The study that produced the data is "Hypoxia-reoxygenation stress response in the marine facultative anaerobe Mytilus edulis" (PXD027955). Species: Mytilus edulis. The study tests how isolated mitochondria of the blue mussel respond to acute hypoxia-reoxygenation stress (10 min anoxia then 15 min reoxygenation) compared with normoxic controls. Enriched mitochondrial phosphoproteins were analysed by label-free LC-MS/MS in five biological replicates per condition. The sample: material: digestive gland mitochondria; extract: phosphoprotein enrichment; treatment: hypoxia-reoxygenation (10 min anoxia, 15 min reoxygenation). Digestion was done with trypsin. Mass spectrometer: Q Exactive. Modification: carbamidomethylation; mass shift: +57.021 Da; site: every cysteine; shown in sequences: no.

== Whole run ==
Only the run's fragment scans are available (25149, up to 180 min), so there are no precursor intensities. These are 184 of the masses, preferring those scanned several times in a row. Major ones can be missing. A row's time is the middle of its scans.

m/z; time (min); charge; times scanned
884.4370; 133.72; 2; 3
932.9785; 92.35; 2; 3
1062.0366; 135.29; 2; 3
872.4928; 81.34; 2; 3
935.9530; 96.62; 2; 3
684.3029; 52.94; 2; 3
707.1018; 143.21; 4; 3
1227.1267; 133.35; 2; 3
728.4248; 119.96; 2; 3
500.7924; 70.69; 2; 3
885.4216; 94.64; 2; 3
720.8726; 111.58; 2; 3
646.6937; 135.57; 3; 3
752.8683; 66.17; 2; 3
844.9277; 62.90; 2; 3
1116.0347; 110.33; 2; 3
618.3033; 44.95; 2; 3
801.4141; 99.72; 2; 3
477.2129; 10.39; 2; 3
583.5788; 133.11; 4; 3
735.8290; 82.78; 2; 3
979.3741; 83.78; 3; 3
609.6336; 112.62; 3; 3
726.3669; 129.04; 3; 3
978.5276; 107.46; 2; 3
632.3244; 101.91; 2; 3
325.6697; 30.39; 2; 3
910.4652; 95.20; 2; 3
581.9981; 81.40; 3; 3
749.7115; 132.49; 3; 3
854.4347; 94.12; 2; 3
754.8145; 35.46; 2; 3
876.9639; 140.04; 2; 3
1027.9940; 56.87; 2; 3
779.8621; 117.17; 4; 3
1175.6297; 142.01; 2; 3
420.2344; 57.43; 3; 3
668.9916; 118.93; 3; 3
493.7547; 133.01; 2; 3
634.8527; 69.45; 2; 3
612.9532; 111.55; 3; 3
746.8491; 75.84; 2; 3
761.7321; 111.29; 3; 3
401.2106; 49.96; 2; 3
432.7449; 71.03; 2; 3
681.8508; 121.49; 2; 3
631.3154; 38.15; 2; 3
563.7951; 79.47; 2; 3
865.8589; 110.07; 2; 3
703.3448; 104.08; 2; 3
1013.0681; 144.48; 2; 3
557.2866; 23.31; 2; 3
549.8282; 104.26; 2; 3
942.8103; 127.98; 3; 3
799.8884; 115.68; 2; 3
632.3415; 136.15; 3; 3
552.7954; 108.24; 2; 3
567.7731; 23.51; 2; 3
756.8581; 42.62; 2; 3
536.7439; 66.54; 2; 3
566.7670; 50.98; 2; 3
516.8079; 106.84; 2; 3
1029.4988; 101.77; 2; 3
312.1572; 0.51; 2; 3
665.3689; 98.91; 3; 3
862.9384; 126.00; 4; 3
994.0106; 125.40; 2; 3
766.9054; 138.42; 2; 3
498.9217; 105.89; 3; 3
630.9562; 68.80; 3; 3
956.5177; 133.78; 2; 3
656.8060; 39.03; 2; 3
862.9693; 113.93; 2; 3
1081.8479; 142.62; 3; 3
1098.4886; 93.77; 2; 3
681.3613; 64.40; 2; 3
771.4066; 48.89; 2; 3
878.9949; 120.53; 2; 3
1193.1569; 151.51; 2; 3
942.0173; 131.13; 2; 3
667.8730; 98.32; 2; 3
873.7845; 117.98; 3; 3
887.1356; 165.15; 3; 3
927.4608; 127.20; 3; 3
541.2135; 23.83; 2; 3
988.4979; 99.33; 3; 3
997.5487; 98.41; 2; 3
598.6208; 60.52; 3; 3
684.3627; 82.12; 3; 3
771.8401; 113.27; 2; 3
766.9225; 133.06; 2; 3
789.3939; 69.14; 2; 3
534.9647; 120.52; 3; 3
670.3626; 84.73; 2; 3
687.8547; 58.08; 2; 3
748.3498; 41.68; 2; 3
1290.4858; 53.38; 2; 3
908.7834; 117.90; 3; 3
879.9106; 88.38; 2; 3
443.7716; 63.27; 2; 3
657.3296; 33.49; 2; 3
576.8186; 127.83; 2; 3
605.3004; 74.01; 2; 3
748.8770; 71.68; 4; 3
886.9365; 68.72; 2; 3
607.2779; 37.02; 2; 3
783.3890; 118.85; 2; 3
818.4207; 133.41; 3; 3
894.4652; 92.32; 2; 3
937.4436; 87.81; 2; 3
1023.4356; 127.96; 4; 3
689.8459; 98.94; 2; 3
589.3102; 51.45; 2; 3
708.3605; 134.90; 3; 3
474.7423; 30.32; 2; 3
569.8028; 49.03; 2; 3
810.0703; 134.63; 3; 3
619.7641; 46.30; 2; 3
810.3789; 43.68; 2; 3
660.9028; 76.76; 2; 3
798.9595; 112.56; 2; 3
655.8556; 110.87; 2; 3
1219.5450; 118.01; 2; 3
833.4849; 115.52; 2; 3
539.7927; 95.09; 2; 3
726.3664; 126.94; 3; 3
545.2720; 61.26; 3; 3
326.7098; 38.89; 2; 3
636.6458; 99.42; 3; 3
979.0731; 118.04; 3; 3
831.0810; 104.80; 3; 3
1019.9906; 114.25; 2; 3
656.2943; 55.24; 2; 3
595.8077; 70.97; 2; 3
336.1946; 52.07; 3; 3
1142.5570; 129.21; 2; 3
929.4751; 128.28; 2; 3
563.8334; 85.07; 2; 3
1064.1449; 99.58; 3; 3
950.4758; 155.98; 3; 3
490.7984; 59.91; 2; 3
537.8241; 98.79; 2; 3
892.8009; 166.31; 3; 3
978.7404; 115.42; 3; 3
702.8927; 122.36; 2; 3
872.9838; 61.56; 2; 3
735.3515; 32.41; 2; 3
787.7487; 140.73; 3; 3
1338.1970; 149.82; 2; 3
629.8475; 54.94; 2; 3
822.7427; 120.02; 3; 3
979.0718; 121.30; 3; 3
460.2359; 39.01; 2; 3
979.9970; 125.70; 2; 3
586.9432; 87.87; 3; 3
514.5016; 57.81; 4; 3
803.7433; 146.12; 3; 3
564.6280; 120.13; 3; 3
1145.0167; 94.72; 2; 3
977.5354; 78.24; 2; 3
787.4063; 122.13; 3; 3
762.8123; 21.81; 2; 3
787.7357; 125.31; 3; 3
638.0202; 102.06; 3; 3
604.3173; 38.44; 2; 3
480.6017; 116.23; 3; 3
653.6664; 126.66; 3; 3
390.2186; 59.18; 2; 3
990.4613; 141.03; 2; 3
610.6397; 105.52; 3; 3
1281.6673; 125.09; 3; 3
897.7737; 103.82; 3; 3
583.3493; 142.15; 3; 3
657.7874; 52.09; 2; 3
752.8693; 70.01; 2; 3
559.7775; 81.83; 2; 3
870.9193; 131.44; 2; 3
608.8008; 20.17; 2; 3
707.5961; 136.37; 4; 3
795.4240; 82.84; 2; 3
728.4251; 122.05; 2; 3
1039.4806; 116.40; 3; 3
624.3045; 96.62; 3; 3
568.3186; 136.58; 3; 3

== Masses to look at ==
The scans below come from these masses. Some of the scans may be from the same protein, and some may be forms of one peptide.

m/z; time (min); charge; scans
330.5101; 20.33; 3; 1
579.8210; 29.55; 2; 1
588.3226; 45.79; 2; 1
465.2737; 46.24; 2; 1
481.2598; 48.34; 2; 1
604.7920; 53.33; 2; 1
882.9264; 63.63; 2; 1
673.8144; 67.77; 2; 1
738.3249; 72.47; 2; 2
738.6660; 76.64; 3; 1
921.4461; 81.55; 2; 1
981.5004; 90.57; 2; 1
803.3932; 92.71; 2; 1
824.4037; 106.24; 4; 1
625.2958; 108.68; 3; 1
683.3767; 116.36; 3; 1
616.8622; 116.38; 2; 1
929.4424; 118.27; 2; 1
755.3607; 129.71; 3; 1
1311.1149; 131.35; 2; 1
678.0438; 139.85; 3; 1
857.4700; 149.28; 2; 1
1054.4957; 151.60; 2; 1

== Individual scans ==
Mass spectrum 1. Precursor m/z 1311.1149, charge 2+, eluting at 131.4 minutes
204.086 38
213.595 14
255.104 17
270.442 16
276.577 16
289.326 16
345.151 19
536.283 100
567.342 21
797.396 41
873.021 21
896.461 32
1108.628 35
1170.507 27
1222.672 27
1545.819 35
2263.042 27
Ranking:
1) DTGEITQDTDWHNIVVFNPYTR | 0.90
Matched peaks: 536.283 -> y4+, 797.396 -> y6+, 896.461 -> y7+, 1108.628 -> y9+, 1222.672 -> y10+, 1545.819 -> y12+

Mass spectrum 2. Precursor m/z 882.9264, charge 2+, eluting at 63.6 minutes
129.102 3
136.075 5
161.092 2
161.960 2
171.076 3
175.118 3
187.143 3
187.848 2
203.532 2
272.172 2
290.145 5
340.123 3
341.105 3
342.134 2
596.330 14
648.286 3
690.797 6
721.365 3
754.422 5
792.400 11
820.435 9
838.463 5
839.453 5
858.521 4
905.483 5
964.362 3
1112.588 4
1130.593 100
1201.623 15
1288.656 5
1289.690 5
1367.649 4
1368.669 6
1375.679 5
Ranking:
1) TSSNSSAPGAISAFQSPR | 0.90
Matched peaks: 161.092 -> a2+, 171.076 -> b2-H2O+, 175.118 -> y1+, 272.172 -> y2+, 792.400 -> y7+, 905.483 -> y8+, 1112.588 -> y11-H2O+, 1130.593 -> y11+, 1201.623 -> y12+, 1288.656 -> y13+, 1375.679 -> y14+

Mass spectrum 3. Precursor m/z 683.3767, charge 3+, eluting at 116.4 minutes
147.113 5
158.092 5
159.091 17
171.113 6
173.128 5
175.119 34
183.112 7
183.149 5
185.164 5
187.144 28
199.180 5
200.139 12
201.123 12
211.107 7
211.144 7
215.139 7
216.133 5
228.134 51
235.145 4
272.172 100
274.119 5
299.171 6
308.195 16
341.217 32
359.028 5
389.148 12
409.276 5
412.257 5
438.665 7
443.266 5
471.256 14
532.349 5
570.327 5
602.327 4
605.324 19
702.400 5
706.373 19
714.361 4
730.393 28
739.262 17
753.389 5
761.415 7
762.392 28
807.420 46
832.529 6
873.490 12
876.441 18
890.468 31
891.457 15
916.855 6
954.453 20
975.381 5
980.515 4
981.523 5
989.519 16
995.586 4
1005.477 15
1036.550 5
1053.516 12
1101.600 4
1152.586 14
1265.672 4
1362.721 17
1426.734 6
Ranking:
1) INLIAPPLYVM[+15.9949]TTSTLER | 0.99
Matched peaks: 158.092 -> y1-NH3+, 175.119 -> y1+, 200.139 -> a2+, 211.107 -> b2-NH3+, 228.134 -> b2+, 308.195 -> int PPL, 341.217 -> b3+, 412.257 -> int NLIA, 471.256 -> int PPLY, 570.327 -> int PPLYV, 605.324 -> y5+, 706.373 -> y6+, 730.393 -> y13-CH4SO++, 753.389 -> y13-H2O++, 762.392 -> y13++, 807.420 -> y7+, 832.529 -> b8+, 954.453 -> y8+, 989.519 -> y9-CH4SO+, 995.586 -> b9+, 1053.516 -> y9+, 1152.586 -> y10-CH4SO+, 1265.672 -> y11-CH4SO+, 1362.721 -> y12-CH4SO+, 1426.734 -> y12+

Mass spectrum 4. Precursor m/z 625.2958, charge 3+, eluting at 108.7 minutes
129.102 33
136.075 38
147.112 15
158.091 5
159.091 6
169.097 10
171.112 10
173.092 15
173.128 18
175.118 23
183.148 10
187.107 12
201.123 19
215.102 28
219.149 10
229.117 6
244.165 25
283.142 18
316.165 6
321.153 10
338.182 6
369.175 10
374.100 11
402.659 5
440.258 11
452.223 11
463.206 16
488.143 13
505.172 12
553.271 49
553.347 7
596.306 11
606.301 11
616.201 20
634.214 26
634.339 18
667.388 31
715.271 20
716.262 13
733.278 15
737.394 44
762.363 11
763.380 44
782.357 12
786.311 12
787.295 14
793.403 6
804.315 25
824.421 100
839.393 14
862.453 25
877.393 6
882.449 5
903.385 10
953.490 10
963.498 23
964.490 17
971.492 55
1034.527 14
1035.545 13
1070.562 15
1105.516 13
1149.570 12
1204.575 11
Ranking:
1) EDM[+15.9949]NQVAVFSLATNYR | 0.99
Matched peaks: 136.075 -> Y immonium, 158.091 -> y1-NH3+, 171.112 -> int VA, 173.092 -> int AT, 173.128 -> int SL-CO, 175.118 -> y1+, 201.123 -> int SL, 321.153 -> y2-NH3+, 338.182 -> y2+, 374.100 -> b3-H2O+, 452.223 -> y3+, 488.143 -> b4-H2O+, 505.172 -> int DM[+15.9949]NQ, 553.271 -> y4+, 606.301 -> y5-H2O+, 616.201 -> b5-H2O+, 634.214 -> b5+, 715.271 -> b6-H2O+, 716.262 -> b6-NH3+, 733.278 -> b6+, 737.394 -> y6+, 786.311 -> b7-H2O+, 787.295 -> b7-NH3+, 804.315 -> b7+, 824.421 -> y7+, 839.393 -> b8-CH4SO+, 903.385 -> b8+, 953.490 -> y8-H2O+, 971.492 -> y8+, 1070.562 -> y9+

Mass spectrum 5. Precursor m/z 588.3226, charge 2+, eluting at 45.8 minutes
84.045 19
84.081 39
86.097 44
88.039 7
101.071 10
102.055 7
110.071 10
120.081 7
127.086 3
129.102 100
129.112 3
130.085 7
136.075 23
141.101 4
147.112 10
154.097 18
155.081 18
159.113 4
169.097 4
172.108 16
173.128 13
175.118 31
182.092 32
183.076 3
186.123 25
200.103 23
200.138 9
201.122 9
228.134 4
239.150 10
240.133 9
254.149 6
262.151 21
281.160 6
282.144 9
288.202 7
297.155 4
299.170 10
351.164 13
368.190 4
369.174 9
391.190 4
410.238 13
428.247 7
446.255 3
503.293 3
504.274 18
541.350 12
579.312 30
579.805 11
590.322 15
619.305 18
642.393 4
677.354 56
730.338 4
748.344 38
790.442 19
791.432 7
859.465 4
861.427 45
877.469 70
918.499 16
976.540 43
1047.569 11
Ranking:
1) QAVSLSSQSIR | 0.99
Matched peaks: 84.045 -> Q-NH3 immonium, 86.097 -> L/I immonium, 101.071 -> a1+, 129.112 -> R immonium, 172.108 -> a2+, 173.128 -> int SL-CO, 175.118 -> y1+, 182.092 -> b2-H2O+, 183.076 -> b2-NH3+, 200.103 -> b2+, 201.122 -> int SL, 281.160 -> b3-H2O+, 282.144 -> b3-NH3+, 288.202 -> y2+, 299.170 -> b3+, 368.190 -> b4-H2O+, 369.174 -> b4-NH3+, 503.293 -> y4+, 579.312 -> prec-H2O++, 579.805 -> prec-NH3++, 590.322 -> y5+, 677.354 -> y6+, 790.442 -> y7+, 859.465 -> y8-H2O+, 877.469 -> y8+, 976.540 -> y9+, 1047.569 -> y10+

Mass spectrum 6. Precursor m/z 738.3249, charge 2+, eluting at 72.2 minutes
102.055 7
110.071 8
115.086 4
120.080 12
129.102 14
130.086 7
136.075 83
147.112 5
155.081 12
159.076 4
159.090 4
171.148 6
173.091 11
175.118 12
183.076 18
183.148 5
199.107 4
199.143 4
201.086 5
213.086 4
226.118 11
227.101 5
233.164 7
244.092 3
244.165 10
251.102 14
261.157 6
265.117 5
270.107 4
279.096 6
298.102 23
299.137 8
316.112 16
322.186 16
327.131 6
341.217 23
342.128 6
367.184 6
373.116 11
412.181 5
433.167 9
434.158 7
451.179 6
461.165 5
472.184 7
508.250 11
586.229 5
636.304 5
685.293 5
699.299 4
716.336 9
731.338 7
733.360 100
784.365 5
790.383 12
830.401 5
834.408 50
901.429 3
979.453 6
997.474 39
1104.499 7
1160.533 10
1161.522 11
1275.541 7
Ranking:
1) EADYYTPQGEFR | 0.99
Matched peaks: 102.055 -> a1+, 120.080 -> F immonium, 136.075 -> Y immonium, 173.091 -> a2+, 175.118 -> y1+, 183.076 -> b2-H2O+, 199.107 -> int TP, 201.086 -> b2+, 226.118 -> int PQ, 251.102 -> int DY-CO, 265.117 -> int YT, 279.096 -> int DY, 298.102 -> b3-H2O+, 299.137 -> int YY-CO, 316.112 -> b3+, 322.186 -> y2+, 327.131 -> int YY, 367.184 -> y6++, 412.181 -> int PQGE, 461.165 -> b4-H2O+, 508.250 -> y4+, 636.304 -> y5+, 716.336 -> y6-NH3+, 733.360 -> y6+, 834.408 -> y7+, 979.453 -> y8-H2O+, 997.474 -> y8+, 1160.533 -> y9+

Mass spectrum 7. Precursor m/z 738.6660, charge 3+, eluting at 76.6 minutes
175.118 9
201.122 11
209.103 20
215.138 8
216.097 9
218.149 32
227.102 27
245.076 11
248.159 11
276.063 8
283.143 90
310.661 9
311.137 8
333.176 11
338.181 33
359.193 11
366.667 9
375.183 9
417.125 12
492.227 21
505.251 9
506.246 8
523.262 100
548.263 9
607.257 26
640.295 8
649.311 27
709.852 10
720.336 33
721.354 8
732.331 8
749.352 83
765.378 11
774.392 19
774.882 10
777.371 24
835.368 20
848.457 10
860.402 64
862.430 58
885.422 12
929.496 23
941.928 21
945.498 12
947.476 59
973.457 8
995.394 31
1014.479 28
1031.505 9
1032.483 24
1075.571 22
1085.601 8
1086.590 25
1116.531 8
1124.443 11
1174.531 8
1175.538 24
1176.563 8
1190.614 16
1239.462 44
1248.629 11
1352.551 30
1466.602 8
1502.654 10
Ranking:
1) HAVTNPEILDECDIDDETK | 0.99
Matched peaks: 201.122 -> int VT, 209.103 -> b2+, 216.097 -> int TN, 227.102 -> int PE, 245.076 -> int DE, 248.159 -> y2+, 276.063 -> int CD, 310.661 -> b6++, 359.193 -> y3-H2O+, 366.667 -> b7-NH3++, 375.183 -> b7++, 492.227 -> y4+, 505.251 -> b5-H2O+, 523.262 -> b5+, 607.257 -> y5+, 720.336 -> y6+, 732.331 -> b7-NH3+, 749.352 -> b7+, 835.368 -> y7+, 862.430 -> b8+, 995.394 -> y8+, 1124.443 -> y9+, 1239.462 -> y10+, 1352.551 -> y11+

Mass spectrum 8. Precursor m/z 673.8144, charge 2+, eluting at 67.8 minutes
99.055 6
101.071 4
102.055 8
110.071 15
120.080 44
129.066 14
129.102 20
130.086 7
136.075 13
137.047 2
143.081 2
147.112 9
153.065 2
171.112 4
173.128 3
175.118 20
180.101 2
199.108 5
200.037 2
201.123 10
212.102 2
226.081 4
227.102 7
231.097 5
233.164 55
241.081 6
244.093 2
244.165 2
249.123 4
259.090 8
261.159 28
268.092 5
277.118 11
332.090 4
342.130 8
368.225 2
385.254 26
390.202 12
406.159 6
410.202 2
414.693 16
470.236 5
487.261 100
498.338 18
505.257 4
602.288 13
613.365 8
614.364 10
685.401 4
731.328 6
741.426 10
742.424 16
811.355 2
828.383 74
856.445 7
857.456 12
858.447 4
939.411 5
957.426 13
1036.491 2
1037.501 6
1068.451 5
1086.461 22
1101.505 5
Ranking:
1) LFEEPEDPTNR | 0.99
Matched peaks: 102.055 -> E immonium, 120.080 -> F immonium, 171.112 -> int PT-CO, 175.118 -> y1+, 199.108 -> int PT, 227.102 -> int EP, 231.097 -> int EE-CO, 233.164 -> a2+, 241.081 -> int EE-H2O, 249.123 -> int FE-CO, 259.090 -> int EE, 261.159 -> b2+, 277.118 -> int FE, 342.130 -> int PED, 390.202 -> b3+, 406.159 -> int FEE, 414.693 -> y7++, 470.236 -> y4-NH3+, 487.261 -> y4+, 602.288 -> y5+, 731.328 -> y6+, 811.355 -> y7-NH3+, 828.383 -> y7+, 939.411 -> b8-H2O+, 957.426 -> b8+, 1068.451 -> y9-H2O+, 1086.461 -> y9+

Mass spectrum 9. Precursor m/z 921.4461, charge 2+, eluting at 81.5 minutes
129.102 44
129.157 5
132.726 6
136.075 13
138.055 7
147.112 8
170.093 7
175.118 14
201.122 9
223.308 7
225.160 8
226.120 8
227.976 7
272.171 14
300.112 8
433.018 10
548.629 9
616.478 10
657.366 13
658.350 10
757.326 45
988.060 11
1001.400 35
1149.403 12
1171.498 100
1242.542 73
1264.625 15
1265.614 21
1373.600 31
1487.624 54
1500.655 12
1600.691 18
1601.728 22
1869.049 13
Ranking:
1) KLLNMAGIEDCYTSAR | 0.99
Matched peaks: 136.075 -> Y immonium, 175.118 -> y1+, 225.160 -> b2-NH3+, 757.326 -> y6+, 1001.400 -> y8+, 1171.498 -> y10+, 1242.542 -> y11+, 1373.600 -> y12+, 1487.624 -> y13+, 1600.691 -> y14+

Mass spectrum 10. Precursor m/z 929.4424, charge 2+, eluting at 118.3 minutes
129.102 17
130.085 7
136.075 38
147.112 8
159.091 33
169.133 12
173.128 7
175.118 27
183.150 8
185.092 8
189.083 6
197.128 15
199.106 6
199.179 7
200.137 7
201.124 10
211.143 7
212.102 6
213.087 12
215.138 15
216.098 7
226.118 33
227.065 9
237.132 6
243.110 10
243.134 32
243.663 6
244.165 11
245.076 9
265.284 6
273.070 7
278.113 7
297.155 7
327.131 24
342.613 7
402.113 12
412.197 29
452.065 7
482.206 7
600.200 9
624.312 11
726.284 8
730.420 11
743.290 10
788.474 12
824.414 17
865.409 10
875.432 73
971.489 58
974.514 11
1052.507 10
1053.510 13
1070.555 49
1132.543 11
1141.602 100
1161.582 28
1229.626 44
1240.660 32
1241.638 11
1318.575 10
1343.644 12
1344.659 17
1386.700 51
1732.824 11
Against scan 4, this peptide measures about 16.00 Da lighter. The peaks in common include scan 4's y1+, y7+, y8+ and y9+.
Ranking:
1) EDMNQVAVFSLATNYR | 0.99
Matched peaks: 136.075 -> Y immonium, 175.118 -> y1+, 227.065 -> b2-H2O+, 245.076 -> b2+, 600.200 -> b5-H2O+, 624.312 -> y5+, 824.414 -> y7+, 971.489 -> y8+, 1070.555 -> y9+, 1141.602 -> y10+, 1240.660 -> y11+

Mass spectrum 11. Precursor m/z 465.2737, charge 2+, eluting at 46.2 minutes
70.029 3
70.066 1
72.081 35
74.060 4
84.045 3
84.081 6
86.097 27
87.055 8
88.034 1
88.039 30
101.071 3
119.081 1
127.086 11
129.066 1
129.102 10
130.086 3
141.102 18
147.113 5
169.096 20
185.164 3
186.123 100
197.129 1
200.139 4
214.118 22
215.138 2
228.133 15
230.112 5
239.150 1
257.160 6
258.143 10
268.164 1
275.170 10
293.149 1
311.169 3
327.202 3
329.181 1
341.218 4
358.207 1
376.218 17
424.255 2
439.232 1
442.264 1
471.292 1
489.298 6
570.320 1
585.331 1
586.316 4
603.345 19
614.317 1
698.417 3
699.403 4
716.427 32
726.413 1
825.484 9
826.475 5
Ranking:
1) NVINLTQK | 0.99
Matched peaks: 72.081 -> V immonium, 74.060 -> T immonium, 84.045 -> Q-NH3 immonium, 84.081 -> K-NH3 immonium, 86.097 -> L/I immonium, 87.055 -> a1+, 101.071 -> Q immonium, 129.102 -> y1-H2O+, 130.086 -> y1-NH3+, 147.113 -> y1+, 186.123 -> a2+, 197.129 -> int LT-H2O, 200.139 -> int IN-CO, 214.118 -> b2+, 215.138 -> int LT, 228.133 -> int IN, 230.112 -> int TQ, 257.160 -> y2-H2O+, 258.143 -> y2-NH3+, 275.170 -> y2+, 311.169 -> int NLT-H2O, 327.202 -> b3+, 329.181 -> int NLT, 341.218 -> int INL, 358.207 -> y3-H2O+, 376.218 -> y3+, 442.264 -> int INLT, 471.292 -> y4-H2O+, 489.298 -> y4+, 585.331 -> y5-H2O+, 586.316 -> y5-NH3+, 603.345 -> y5+, 698.417 -> y6-H2O+, 699.403 -> y6-NH3+, 716.427 -> y6+

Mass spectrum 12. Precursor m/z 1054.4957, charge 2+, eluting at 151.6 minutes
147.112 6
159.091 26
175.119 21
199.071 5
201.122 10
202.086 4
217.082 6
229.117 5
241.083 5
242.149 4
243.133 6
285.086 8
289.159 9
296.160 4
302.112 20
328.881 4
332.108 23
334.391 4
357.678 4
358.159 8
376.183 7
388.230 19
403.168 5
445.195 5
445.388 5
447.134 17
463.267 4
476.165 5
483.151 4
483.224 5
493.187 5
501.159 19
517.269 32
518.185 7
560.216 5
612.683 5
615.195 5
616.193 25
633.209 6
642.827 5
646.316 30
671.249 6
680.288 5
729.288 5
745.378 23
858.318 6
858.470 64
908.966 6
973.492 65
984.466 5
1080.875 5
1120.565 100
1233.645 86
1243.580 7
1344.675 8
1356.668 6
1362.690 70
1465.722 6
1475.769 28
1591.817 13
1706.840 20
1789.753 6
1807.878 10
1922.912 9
Ranking:
1) WDTDDLELFDLVEEVNR | 0.99
Matched peaks: 159.091 -> W immonium, 175.119 -> y1+, 199.071 -> int DT-H2O, 201.122 -> int DL-CO, 217.082 -> int DT, 229.117 -> int DL, 243.133 -> int LE, 289.159 -> y2+, 302.112 -> b2+, 332.108 -> int DTD, 358.159 -> int DLE, 376.183 -> int LFD, 388.230 -> y3+, 403.168 -> b3+, 445.195 -> int TDDL, 447.134 -> int DTDD, 517.269 -> y4+, 518.185 -> b4+, 615.195 -> b5-H2O+, 633.209 -> b5+, 646.316 -> y5+, 745.378 -> y6+, 858.470 -> y7+, 973.492 -> y8+, 1120.565 -> y9+, 1233.645 -> y10+, 1344.675 -> y11-H2O+, 1362.690 -> y11+, 1475.769 -> y12+

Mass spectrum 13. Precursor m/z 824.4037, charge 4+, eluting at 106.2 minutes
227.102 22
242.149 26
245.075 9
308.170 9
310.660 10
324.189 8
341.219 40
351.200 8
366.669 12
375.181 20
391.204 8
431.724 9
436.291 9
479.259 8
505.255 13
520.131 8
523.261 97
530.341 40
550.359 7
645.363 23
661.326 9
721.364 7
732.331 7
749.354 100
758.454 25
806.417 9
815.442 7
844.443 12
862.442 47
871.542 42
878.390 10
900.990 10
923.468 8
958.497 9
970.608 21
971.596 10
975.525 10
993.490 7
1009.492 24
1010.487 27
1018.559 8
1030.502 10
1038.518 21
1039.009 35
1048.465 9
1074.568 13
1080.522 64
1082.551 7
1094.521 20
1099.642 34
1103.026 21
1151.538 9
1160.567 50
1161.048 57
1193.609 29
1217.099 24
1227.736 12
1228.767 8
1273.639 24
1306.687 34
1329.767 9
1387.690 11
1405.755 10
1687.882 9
Compared with scan 7, the neutral mass is about 1080.61 Da heavier. The peaks in common include that scan's b5+, b6++, b7+, b7++ and b8+. Shifted by that mass: that scan's y5+ to 1687.882 (y14+ here).
Ranking:
1) HAVTNPEILDECDIDDETKEVLIDNIKR | 0.90
Matched peaks: 227.102 -> int PE, 245.075 -> int DE, 308.170 -> b3+, 310.660 -> b6++, 366.669 -> b7-NH3++, 375.181 -> b7++, 391.204 -> b4-H2O+, 431.724 -> b8++, 479.259 -> b9-H2O++, 505.255 -> b5-H2O+, 520.131 -> int DECD, 523.261 -> b5+, 530.341 -> y4+, 645.363 -> y5+, 721.364 -> a7+, 732.331 -> b7-NH3+, 749.354 -> b7+, 758.454 -> y6+, 844.443 -> y14++, 862.442 -> b8+, 871.542 -> y7+, 900.990 -> y15++, 958.497 -> y16++, 970.608 -> y8+, 975.525 -> b9+, 1038.518 -> y17++, 1094.521 -> y18-NH3++, 1099.642 -> y9+, 1103.026 -> y18++, 1151.538 -> y19-H2O++, 1160.567 -> y19++, 1217.099 -> y20++, 1227.736 -> y10+, 1273.639 -> y21++, 1687.882 -> y14+

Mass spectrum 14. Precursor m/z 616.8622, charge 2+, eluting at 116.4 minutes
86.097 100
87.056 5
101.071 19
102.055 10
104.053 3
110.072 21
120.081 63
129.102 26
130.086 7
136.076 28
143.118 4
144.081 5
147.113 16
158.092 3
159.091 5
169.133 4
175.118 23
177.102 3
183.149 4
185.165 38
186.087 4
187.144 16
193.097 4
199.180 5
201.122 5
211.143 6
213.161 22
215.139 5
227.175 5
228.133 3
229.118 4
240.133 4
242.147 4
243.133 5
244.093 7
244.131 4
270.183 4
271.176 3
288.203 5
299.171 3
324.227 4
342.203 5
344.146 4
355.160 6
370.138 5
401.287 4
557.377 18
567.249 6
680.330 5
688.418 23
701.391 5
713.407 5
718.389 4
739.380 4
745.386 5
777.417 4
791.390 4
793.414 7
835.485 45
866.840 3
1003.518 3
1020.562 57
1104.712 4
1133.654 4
Ranking:
1) VLGQFMGVLLR | 0.99
Matched peaks: 86.097 -> L/I immonium, 101.071 -> Q immonium, 104.053 -> M immonium, 120.081 -> F immonium, 158.092 -> y1-NH3+, 175.118 -> y1+, 185.165 -> a2+, 186.087 -> int GQ, 199.180 -> int LL-CO, 213.161 -> b2+, 227.175 -> int LL, 270.183 -> b3+, 271.176 -> y2-NH3+, 288.203 -> y2+, 299.171 -> int LGQ, 401.287 -> y3+, 557.377 -> y5+, 688.418 -> y6+, 835.485 -> y7+, 1020.562 -> y9+, 1133.654 -> y10+

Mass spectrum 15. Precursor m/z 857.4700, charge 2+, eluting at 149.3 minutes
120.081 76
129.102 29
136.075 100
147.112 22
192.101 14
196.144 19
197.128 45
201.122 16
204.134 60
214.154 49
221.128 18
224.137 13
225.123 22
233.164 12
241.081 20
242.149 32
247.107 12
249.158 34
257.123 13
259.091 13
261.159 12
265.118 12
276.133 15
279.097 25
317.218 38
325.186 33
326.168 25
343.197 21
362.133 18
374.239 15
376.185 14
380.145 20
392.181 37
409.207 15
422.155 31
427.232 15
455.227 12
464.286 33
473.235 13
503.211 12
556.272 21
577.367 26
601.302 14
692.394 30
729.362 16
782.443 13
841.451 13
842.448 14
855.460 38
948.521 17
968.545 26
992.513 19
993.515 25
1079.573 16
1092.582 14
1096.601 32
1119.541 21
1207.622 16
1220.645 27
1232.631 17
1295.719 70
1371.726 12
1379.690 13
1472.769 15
Ranking:
1) QLTFQQLYDLFIGK | 0.90
Matched peaks: 120.081 -> F immonium, 129.102 -> y1-H2O+, 136.075 -> Y immonium, 147.112 -> y1+, 204.134 -> y2+, 214.154 -> a2+, 224.137 -> b2-H2O+, 225.123 -> b2-NH3+, 233.164 -> int LF-CO, 242.149 -> b2+, 257.123 -> int QQ, 261.159 -> int LF, 276.133 -> int FQ, 279.097 -> int YD, 317.218 -> y3+, 325.186 -> b3-H2O+, 326.168 -> b3-NH3+, 343.197 -> b3+, 376.185 -> int DLF, 392.181 -> int LYD, 464.286 -> y4+, 473.235 -> b4-NH3+, 577.367 -> y5+, 601.302 -> b5-NH3+, 692.394 -> y6+, 729.362 -> b6-NH3+, 841.451 -> b7-H2O+, 855.460 -> y7+, 968.545 -> y8+, 1079.573 -> y9-NH3+, 1096.601 -> y9+, 1119.541 -> b9-H2O+, 1207.622 -> y10-NH3+, 1232.631 -> b10-H2O+, 1371.726 -> y11+, 1379.690 -> b11-H2O+, 1472.769 -> y12+

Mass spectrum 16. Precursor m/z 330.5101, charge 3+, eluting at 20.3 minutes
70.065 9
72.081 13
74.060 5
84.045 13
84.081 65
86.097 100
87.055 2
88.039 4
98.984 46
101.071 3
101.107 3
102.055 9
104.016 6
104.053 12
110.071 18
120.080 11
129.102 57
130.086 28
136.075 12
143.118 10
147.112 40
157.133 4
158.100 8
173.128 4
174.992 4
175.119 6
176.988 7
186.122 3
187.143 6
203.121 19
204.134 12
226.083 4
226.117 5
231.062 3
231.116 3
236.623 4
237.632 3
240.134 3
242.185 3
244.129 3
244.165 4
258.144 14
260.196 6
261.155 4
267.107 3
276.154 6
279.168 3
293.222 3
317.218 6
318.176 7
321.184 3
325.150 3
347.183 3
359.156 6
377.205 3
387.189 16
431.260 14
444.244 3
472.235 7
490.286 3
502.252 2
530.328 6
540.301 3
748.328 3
Ranking:
1) LKDDLEEK | 0.60
2) anything else | 0.40
Matched peaks: 74.060 -> y1++, 84.045 -> E-H2O immonium, 84.081 -> K-NH3 immonium, 86.097 -> L/I immonium, 88.039 -> D immonium, 101.107 -> K immonium, 102.055 -> E immonium, 129.102 -> y1-H2O+, 130.086 -> y1-NH3+, 147.112 -> y1+, 236.623 -> b4++, 242.185 -> b2+, 258.144 -> y2-H2O+, 276.154 -> y2+, 359.156 -> int KDD, 387.189 -> y3-H2O+, 444.244 -> a4+, 472.235 -> b4+, 748.328 -> y6+

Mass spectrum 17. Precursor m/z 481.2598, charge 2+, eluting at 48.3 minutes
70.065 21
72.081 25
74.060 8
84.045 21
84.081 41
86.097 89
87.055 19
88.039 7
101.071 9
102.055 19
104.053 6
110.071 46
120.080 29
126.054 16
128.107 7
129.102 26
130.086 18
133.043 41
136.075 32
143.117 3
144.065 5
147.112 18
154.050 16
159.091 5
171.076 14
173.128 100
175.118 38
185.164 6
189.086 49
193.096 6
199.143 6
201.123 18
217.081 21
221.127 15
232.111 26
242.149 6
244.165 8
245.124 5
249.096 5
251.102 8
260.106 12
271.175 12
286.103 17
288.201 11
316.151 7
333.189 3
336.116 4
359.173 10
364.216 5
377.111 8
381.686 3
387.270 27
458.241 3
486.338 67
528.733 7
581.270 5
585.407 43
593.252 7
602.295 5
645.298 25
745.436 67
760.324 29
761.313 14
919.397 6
Ranking:
1) SECVVVIR | 0.99
Matched peaks: 72.081 -> V immonium, 84.045 -> E-H2O immonium, 86.097 -> L/I immonium, 102.055 -> E immonium, 133.043 -> C(cam) immonium, 175.118 -> y1+, 189.086 -> a2+, 217.081 -> b2+, 271.175 -> y2-NH3+, 288.201 -> y2+, 359.173 -> int CVV, 377.111 -> b3+, 387.270 -> y3+, 458.241 -> int CVVV, 486.338 -> y4+, 585.407 -> y5+, 745.436 -> y6+

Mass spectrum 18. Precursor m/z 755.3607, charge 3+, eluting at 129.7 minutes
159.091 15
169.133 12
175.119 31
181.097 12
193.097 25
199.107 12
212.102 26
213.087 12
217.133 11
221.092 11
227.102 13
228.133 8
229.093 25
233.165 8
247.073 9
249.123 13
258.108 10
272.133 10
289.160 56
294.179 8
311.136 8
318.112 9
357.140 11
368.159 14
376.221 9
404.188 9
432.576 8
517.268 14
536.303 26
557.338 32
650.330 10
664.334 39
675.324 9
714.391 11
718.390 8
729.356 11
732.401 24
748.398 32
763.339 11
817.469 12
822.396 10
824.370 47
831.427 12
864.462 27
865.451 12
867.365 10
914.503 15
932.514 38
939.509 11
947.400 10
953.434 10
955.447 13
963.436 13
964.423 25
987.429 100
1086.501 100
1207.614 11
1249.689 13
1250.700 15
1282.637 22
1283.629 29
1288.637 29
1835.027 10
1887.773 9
Ranking:
1) GYFLNNASNPVVYCFLDNR selected as M+1 | 0.98
Matched peaks: 175.119 -> y1+, 193.097 -> a2+, 212.102 -> int NP, 221.092 -> b2+, 228.133 -> int LN, 229.093 -> int NN, 272.133 -> y2-NH3+, 289.160 -> y2+, 311.136 -> int YF, 368.159 -> b3+, 404.188 -> y3+, 517.268 -> y4+, 664.334 -> y5+, 763.339 -> b7-NH3+, 824.370 -> y6+, 963.436 -> b9-H2O+, 964.423 -> b9-NH3+, 987.429 -> y7+, 1086.501 -> y8+, 1282.637 -> y10+

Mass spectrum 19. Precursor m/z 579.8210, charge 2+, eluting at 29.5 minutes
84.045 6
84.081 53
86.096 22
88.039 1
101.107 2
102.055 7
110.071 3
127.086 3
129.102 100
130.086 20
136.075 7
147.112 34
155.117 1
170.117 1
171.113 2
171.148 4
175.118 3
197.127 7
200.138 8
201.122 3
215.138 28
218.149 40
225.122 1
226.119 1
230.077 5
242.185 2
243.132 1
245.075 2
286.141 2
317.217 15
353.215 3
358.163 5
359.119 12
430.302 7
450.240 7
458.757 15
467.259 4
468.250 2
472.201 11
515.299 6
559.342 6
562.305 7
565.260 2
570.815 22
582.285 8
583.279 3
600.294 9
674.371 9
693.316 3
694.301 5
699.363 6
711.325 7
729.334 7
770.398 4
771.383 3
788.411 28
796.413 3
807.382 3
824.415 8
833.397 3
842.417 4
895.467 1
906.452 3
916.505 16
Ranking:
1) ELKNDEIVAK | 0.99
Matched peaks: 84.045 -> E-H2O immonium, 84.081 -> K-NH3 immonium, 86.096 -> L/I immonium, 88.039 -> D immonium, 101.107 -> K immonium, 102.055 -> a1+, 129.102 -> y1-H2O+, 130.086 -> y1-NH3+, 147.112 -> y1+, 171.113 -> int VA, 200.138 -> y2-H2O+, 201.122 -> y2-NH3+, 215.138 -> a2+, 218.149 -> y2+, 225.122 -> b2-H2O+, 230.077 -> int ND, 242.185 -> int LK, 243.132 -> b2+, 245.075 -> int DE, 317.217 -> y3+, 353.215 -> b3-H2O+, 359.119 -> int NDE, 430.302 -> y4+, 450.240 -> y8-NH3++, 458.757 -> y8++, 467.259 -> b4-H2O+, 472.201 -> int NDEI, 515.299 -> y9++, 559.342 -> y5+, 570.815 -> prec-H2O++, 582.285 -> b5-H2O+, 600.294 -> b5+, 674.371 -> y6+, 711.325 -> b6-H2O+, 729.334 -> b6+, 770.398 -> y7-H2O+, 771.383 -> y7-NH3+, 788.411 -> y7+, 824.415 -> b7-H2O+, 842.417 -> b7+, 916.505 -> y8+

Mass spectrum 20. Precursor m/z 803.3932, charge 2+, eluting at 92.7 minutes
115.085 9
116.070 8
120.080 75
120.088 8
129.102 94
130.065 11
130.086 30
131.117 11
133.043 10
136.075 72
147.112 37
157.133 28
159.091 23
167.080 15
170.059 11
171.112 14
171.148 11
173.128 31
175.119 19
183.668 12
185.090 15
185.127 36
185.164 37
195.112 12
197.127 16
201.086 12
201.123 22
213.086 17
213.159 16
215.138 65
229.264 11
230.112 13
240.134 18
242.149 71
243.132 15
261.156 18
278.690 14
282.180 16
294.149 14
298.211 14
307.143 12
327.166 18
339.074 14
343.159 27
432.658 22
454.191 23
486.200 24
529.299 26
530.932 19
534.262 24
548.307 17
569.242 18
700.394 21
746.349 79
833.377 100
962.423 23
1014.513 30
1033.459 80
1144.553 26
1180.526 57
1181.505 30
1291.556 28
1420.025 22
Ranking:
1) ALIQFAESPDCLNK | 0.90
Matched peaks: 120.080 -> F immonium, 129.102 -> y1-H2O+, 130.086 -> y1-NH3+, 133.043 -> C(cam) immonium, 147.112 -> y1+, 157.133 -> a2+, 185.127 -> b2+, 261.156 -> y2+, 298.211 -> b3+, 486.200 -> int PDCL, 534.262 -> y4+, 746.349 -> y6+, 833.377 -> y7+, 962.423 -> y8+, 1033.459 -> y9+, 1180.526 -> y10+, 1291.556 -> y11-NH3+

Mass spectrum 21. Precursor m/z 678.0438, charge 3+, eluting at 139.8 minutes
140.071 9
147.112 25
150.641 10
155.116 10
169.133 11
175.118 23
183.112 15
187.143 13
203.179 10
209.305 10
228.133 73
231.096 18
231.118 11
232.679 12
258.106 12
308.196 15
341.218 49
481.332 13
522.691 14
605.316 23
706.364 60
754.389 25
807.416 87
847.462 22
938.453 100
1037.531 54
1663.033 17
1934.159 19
Compared with scan 3, the neutral mass is about 16.00 Da lighter. Shared peaks include scan 3's b2+, b3+, y1+, y5+, y6+ and y7+. Moved by the same mass, divided by the ion's charge: scan 3's y8+ to 938.453, y9+ to 1037.531, y13++ to 754.389.
Ranking:
1) INLIAPPLYVMTTSTLER | 0.99
Matched peaks: 175.118 -> y1+, 228.133 -> b2+, 308.196 -> int PPL, 341.218 -> b3+, 605.316 -> y5+, 706.364 -> y6+, 754.389 -> y13++, 807.416 -> y7+, 938.453 -> y8+, 1037.531 -> y9+

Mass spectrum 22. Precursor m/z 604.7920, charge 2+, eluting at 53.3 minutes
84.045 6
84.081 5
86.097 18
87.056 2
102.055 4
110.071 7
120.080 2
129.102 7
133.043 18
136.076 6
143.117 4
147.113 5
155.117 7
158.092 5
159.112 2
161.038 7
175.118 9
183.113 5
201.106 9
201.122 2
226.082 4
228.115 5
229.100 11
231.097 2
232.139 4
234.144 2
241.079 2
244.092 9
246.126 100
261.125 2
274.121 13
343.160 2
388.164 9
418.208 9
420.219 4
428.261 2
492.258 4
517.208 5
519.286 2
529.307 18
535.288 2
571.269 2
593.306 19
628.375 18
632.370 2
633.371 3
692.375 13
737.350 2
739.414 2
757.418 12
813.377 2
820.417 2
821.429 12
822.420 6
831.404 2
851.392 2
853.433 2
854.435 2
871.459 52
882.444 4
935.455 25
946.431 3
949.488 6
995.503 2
Ranking:
1) CINEVTLM[+15.9949]GR | 0.99
Matched peaks: 84.045 -> E-H2O immonium, 86.097 -> L/I immonium, 87.056 -> N immonium, 102.055 -> E immonium, 133.043 -> a1+, 158.092 -> y1-NH3+, 175.118 -> y1+, 183.113 -> int VT-H2O, 201.122 -> int VT, 226.082 -> int NE-H2O, 232.139 -> y2+, 244.092 -> int NE, 246.126 -> a2+, 261.125 -> int LM[+15.9949], 274.121 -> b2+, 343.160 -> int NEV, 388.164 -> b3+, 428.261 -> y4-CH4SO+, 492.258 -> y4+, 517.208 -> b4+, 529.307 -> y5-CH4SO+, 593.306 -> y5+, 628.375 -> y6-CH4SO+, 692.375 -> y6+, 757.418 -> y7-CH4SO+, 813.377 -> b7-NH3+, 871.459 -> y8-CH4SO+, 935.455 -> y8+

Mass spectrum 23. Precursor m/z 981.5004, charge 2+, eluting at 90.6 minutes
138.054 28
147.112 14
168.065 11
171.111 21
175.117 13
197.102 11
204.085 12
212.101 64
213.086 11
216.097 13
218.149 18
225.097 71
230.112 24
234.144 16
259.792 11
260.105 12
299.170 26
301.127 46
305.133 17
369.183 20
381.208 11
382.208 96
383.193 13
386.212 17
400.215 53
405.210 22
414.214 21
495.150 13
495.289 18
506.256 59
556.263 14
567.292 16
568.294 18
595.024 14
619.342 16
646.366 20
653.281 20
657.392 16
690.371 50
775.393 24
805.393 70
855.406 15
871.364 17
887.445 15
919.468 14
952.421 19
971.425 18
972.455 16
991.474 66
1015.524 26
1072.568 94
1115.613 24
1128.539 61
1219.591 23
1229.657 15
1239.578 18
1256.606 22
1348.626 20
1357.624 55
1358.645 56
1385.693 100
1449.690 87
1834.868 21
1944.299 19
Ranking:
1) AVQTITEM[+15.9949]GPIDALTGNSK | 0.99
Matched peaks: 147.112 -> y1+, 171.111 -> b2+, 234.144 -> y2+, 299.170 -> b3+, 382.208 -> b4-H2O+, 383.193 -> b4-NH3+, 400.215 -> b4+, 405.210 -> y4+, 495.289 -> b5-H2O+, 506.256 -> y5+, 619.342 -> y6+, 690.371 -> y7+, 805.393 -> y8+, 887.445 -> y17-H2O++, 1015.524 -> y10+, 1072.568 -> y11+, 1219.591 -> y12+, 1348.626 -> y13+, 1385.693 -> y14-CH4SO+, 1449.690 -> y14+

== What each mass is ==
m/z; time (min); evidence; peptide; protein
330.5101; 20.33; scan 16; LKDDLEEK (uncertain); Tropomyosin (A0A8S3V3P1), if the peptide is right
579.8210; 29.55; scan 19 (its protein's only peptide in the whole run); ELKNDEIVAK; Uncharacterized protein (A0A8S3VIT4) (rests on one peptide)
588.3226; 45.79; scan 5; QAVSLSSQSIR; non-specific serine/threonine protein kinase (A0A8S3VGS3)
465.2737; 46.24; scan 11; NVINLTQK; Single-stranded DNA-binding protein (A0A8S3VKU0)
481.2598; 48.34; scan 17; SECVVVIR; Eukaryotic translation initiation factor 2 subunit 1 (A0A8S3TTB9)
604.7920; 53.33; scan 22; CINEVTLM[+15.9949]GR; Single-stranded DNA-binding protein (A0A8S3VKU0)
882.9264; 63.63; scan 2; TSSNSSAPGAISAFQSPR; non-specific serine/threonine protein kinase (A0A8S3VGS3)
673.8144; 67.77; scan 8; LFEEPEDPTNR; Serine/threonine-protein phosphatase 2A 55 kDa regulatory subunit B (A0A8S3U191)
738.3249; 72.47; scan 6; EADYYTPQGEFR; Dolichyl-diphosphooligosaccharide--protein glycosyltransferase subunit STT3A (A0A8S3VH14)
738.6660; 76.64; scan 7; HAVTNPEILDECDIDDETK; Eukaryotic translation initiation factor 2 subunit 1 (A0A8S3TTB9)
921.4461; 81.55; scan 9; KLLNMAGIEDCYTSAR; Small ribosomal subunit protein uS5 (A0A8S3TRQ2)
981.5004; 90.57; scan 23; AVQTITEM[+15.9949]GPIDALTGNSK; IPT/TIG domain-containing protein (A0A8S3R8J3)
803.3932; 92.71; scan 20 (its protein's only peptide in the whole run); ALIQFAESPDCLNK; XPO7 (A0A8S3SAZ5) (rests on one peptide)
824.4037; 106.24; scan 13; HAVTNPEILDECDIDDETKEVLIDNIKR; Eukaryotic translation initiation factor 2 subunit 1 (A0A8S3TTB9)
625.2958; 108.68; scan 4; EDM[+15.9949]NQVAVFSLATNYR; Single-stranded DNA-binding protein (A0A8S3VKU0)
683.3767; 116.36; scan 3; INLIAPPLYVM[+15.9949]TTSTLER; Eukaryotic translation initiation factor 2 subunit 1 (A0A8S3TTB9)
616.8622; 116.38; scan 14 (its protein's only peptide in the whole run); VLGQFMGVLLR; CCKAR (A0A8S3QRF8) (rests on one peptide)
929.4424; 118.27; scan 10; EDMNQVAVFSLATNYR; Single-stranded DNA-binding protein (A0A8S3VKU0)
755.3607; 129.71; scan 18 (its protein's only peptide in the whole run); GYFLNNASNPVVYCFLDNR selected as M+1; CCKAR (A0A8S3QRF8) (rests on one peptide)
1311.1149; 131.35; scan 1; DTGEITQDTDWHNIVVFNPYTR; Single-stranded DNA-binding protein (A0A8S3VKU0)
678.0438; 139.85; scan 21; INLIAPPLYVMTTSTLER; Eukaryotic translation initiation factor 2 subunit 1 (A0A8S3TTB9)
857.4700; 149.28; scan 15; QLTFQQLYDLFIGK; IPT/TIG domain-containing protein (A0A8S3R8J3)
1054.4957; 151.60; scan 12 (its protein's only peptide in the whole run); WDTDDLELFDLVEEVNR; DNAJC1 (A0A8S3Q895) (rests on one peptide)

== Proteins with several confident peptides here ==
- Scans 1, 4, 10, 11 and 22: 4 peptides of Single-stranded DNA-binding protein (MEDL_68606, A0A8S3VKU0). These scans cover residues 32-41, 52-67, 72-93 and 135-142 of its 164 residues.
- Scans 2 and 5: 2 peptides of non-specific serine/threonine protein kinase (MEDL_68172, A0A8S3VGS3). These scans cover residues 614-631 and 671-681 of its 1050 residues.
- Scans 3, 7, 13, 17 and 21: 4 peptides of Eukaryotic translation initiation factor 2 subunit 1 (MEDL_47404, A0A8S3TTB9). These scans cover residues 48-55, 134-161 and 206-223 of its 309 residues.
- Scans 14 and 18: 2 peptides of CCKAR (MEDL_14329, A0A8S3QRF8). These scans cover residues 373-402 of its 428 residues.
- Scans 15 and 23: 2 peptides of IPT/TIG domain-containing protein (MEDL_17794, A0A8S3R8J3). These scans cover residues 1005-1023 and 1353-1366 of its 1404 residues.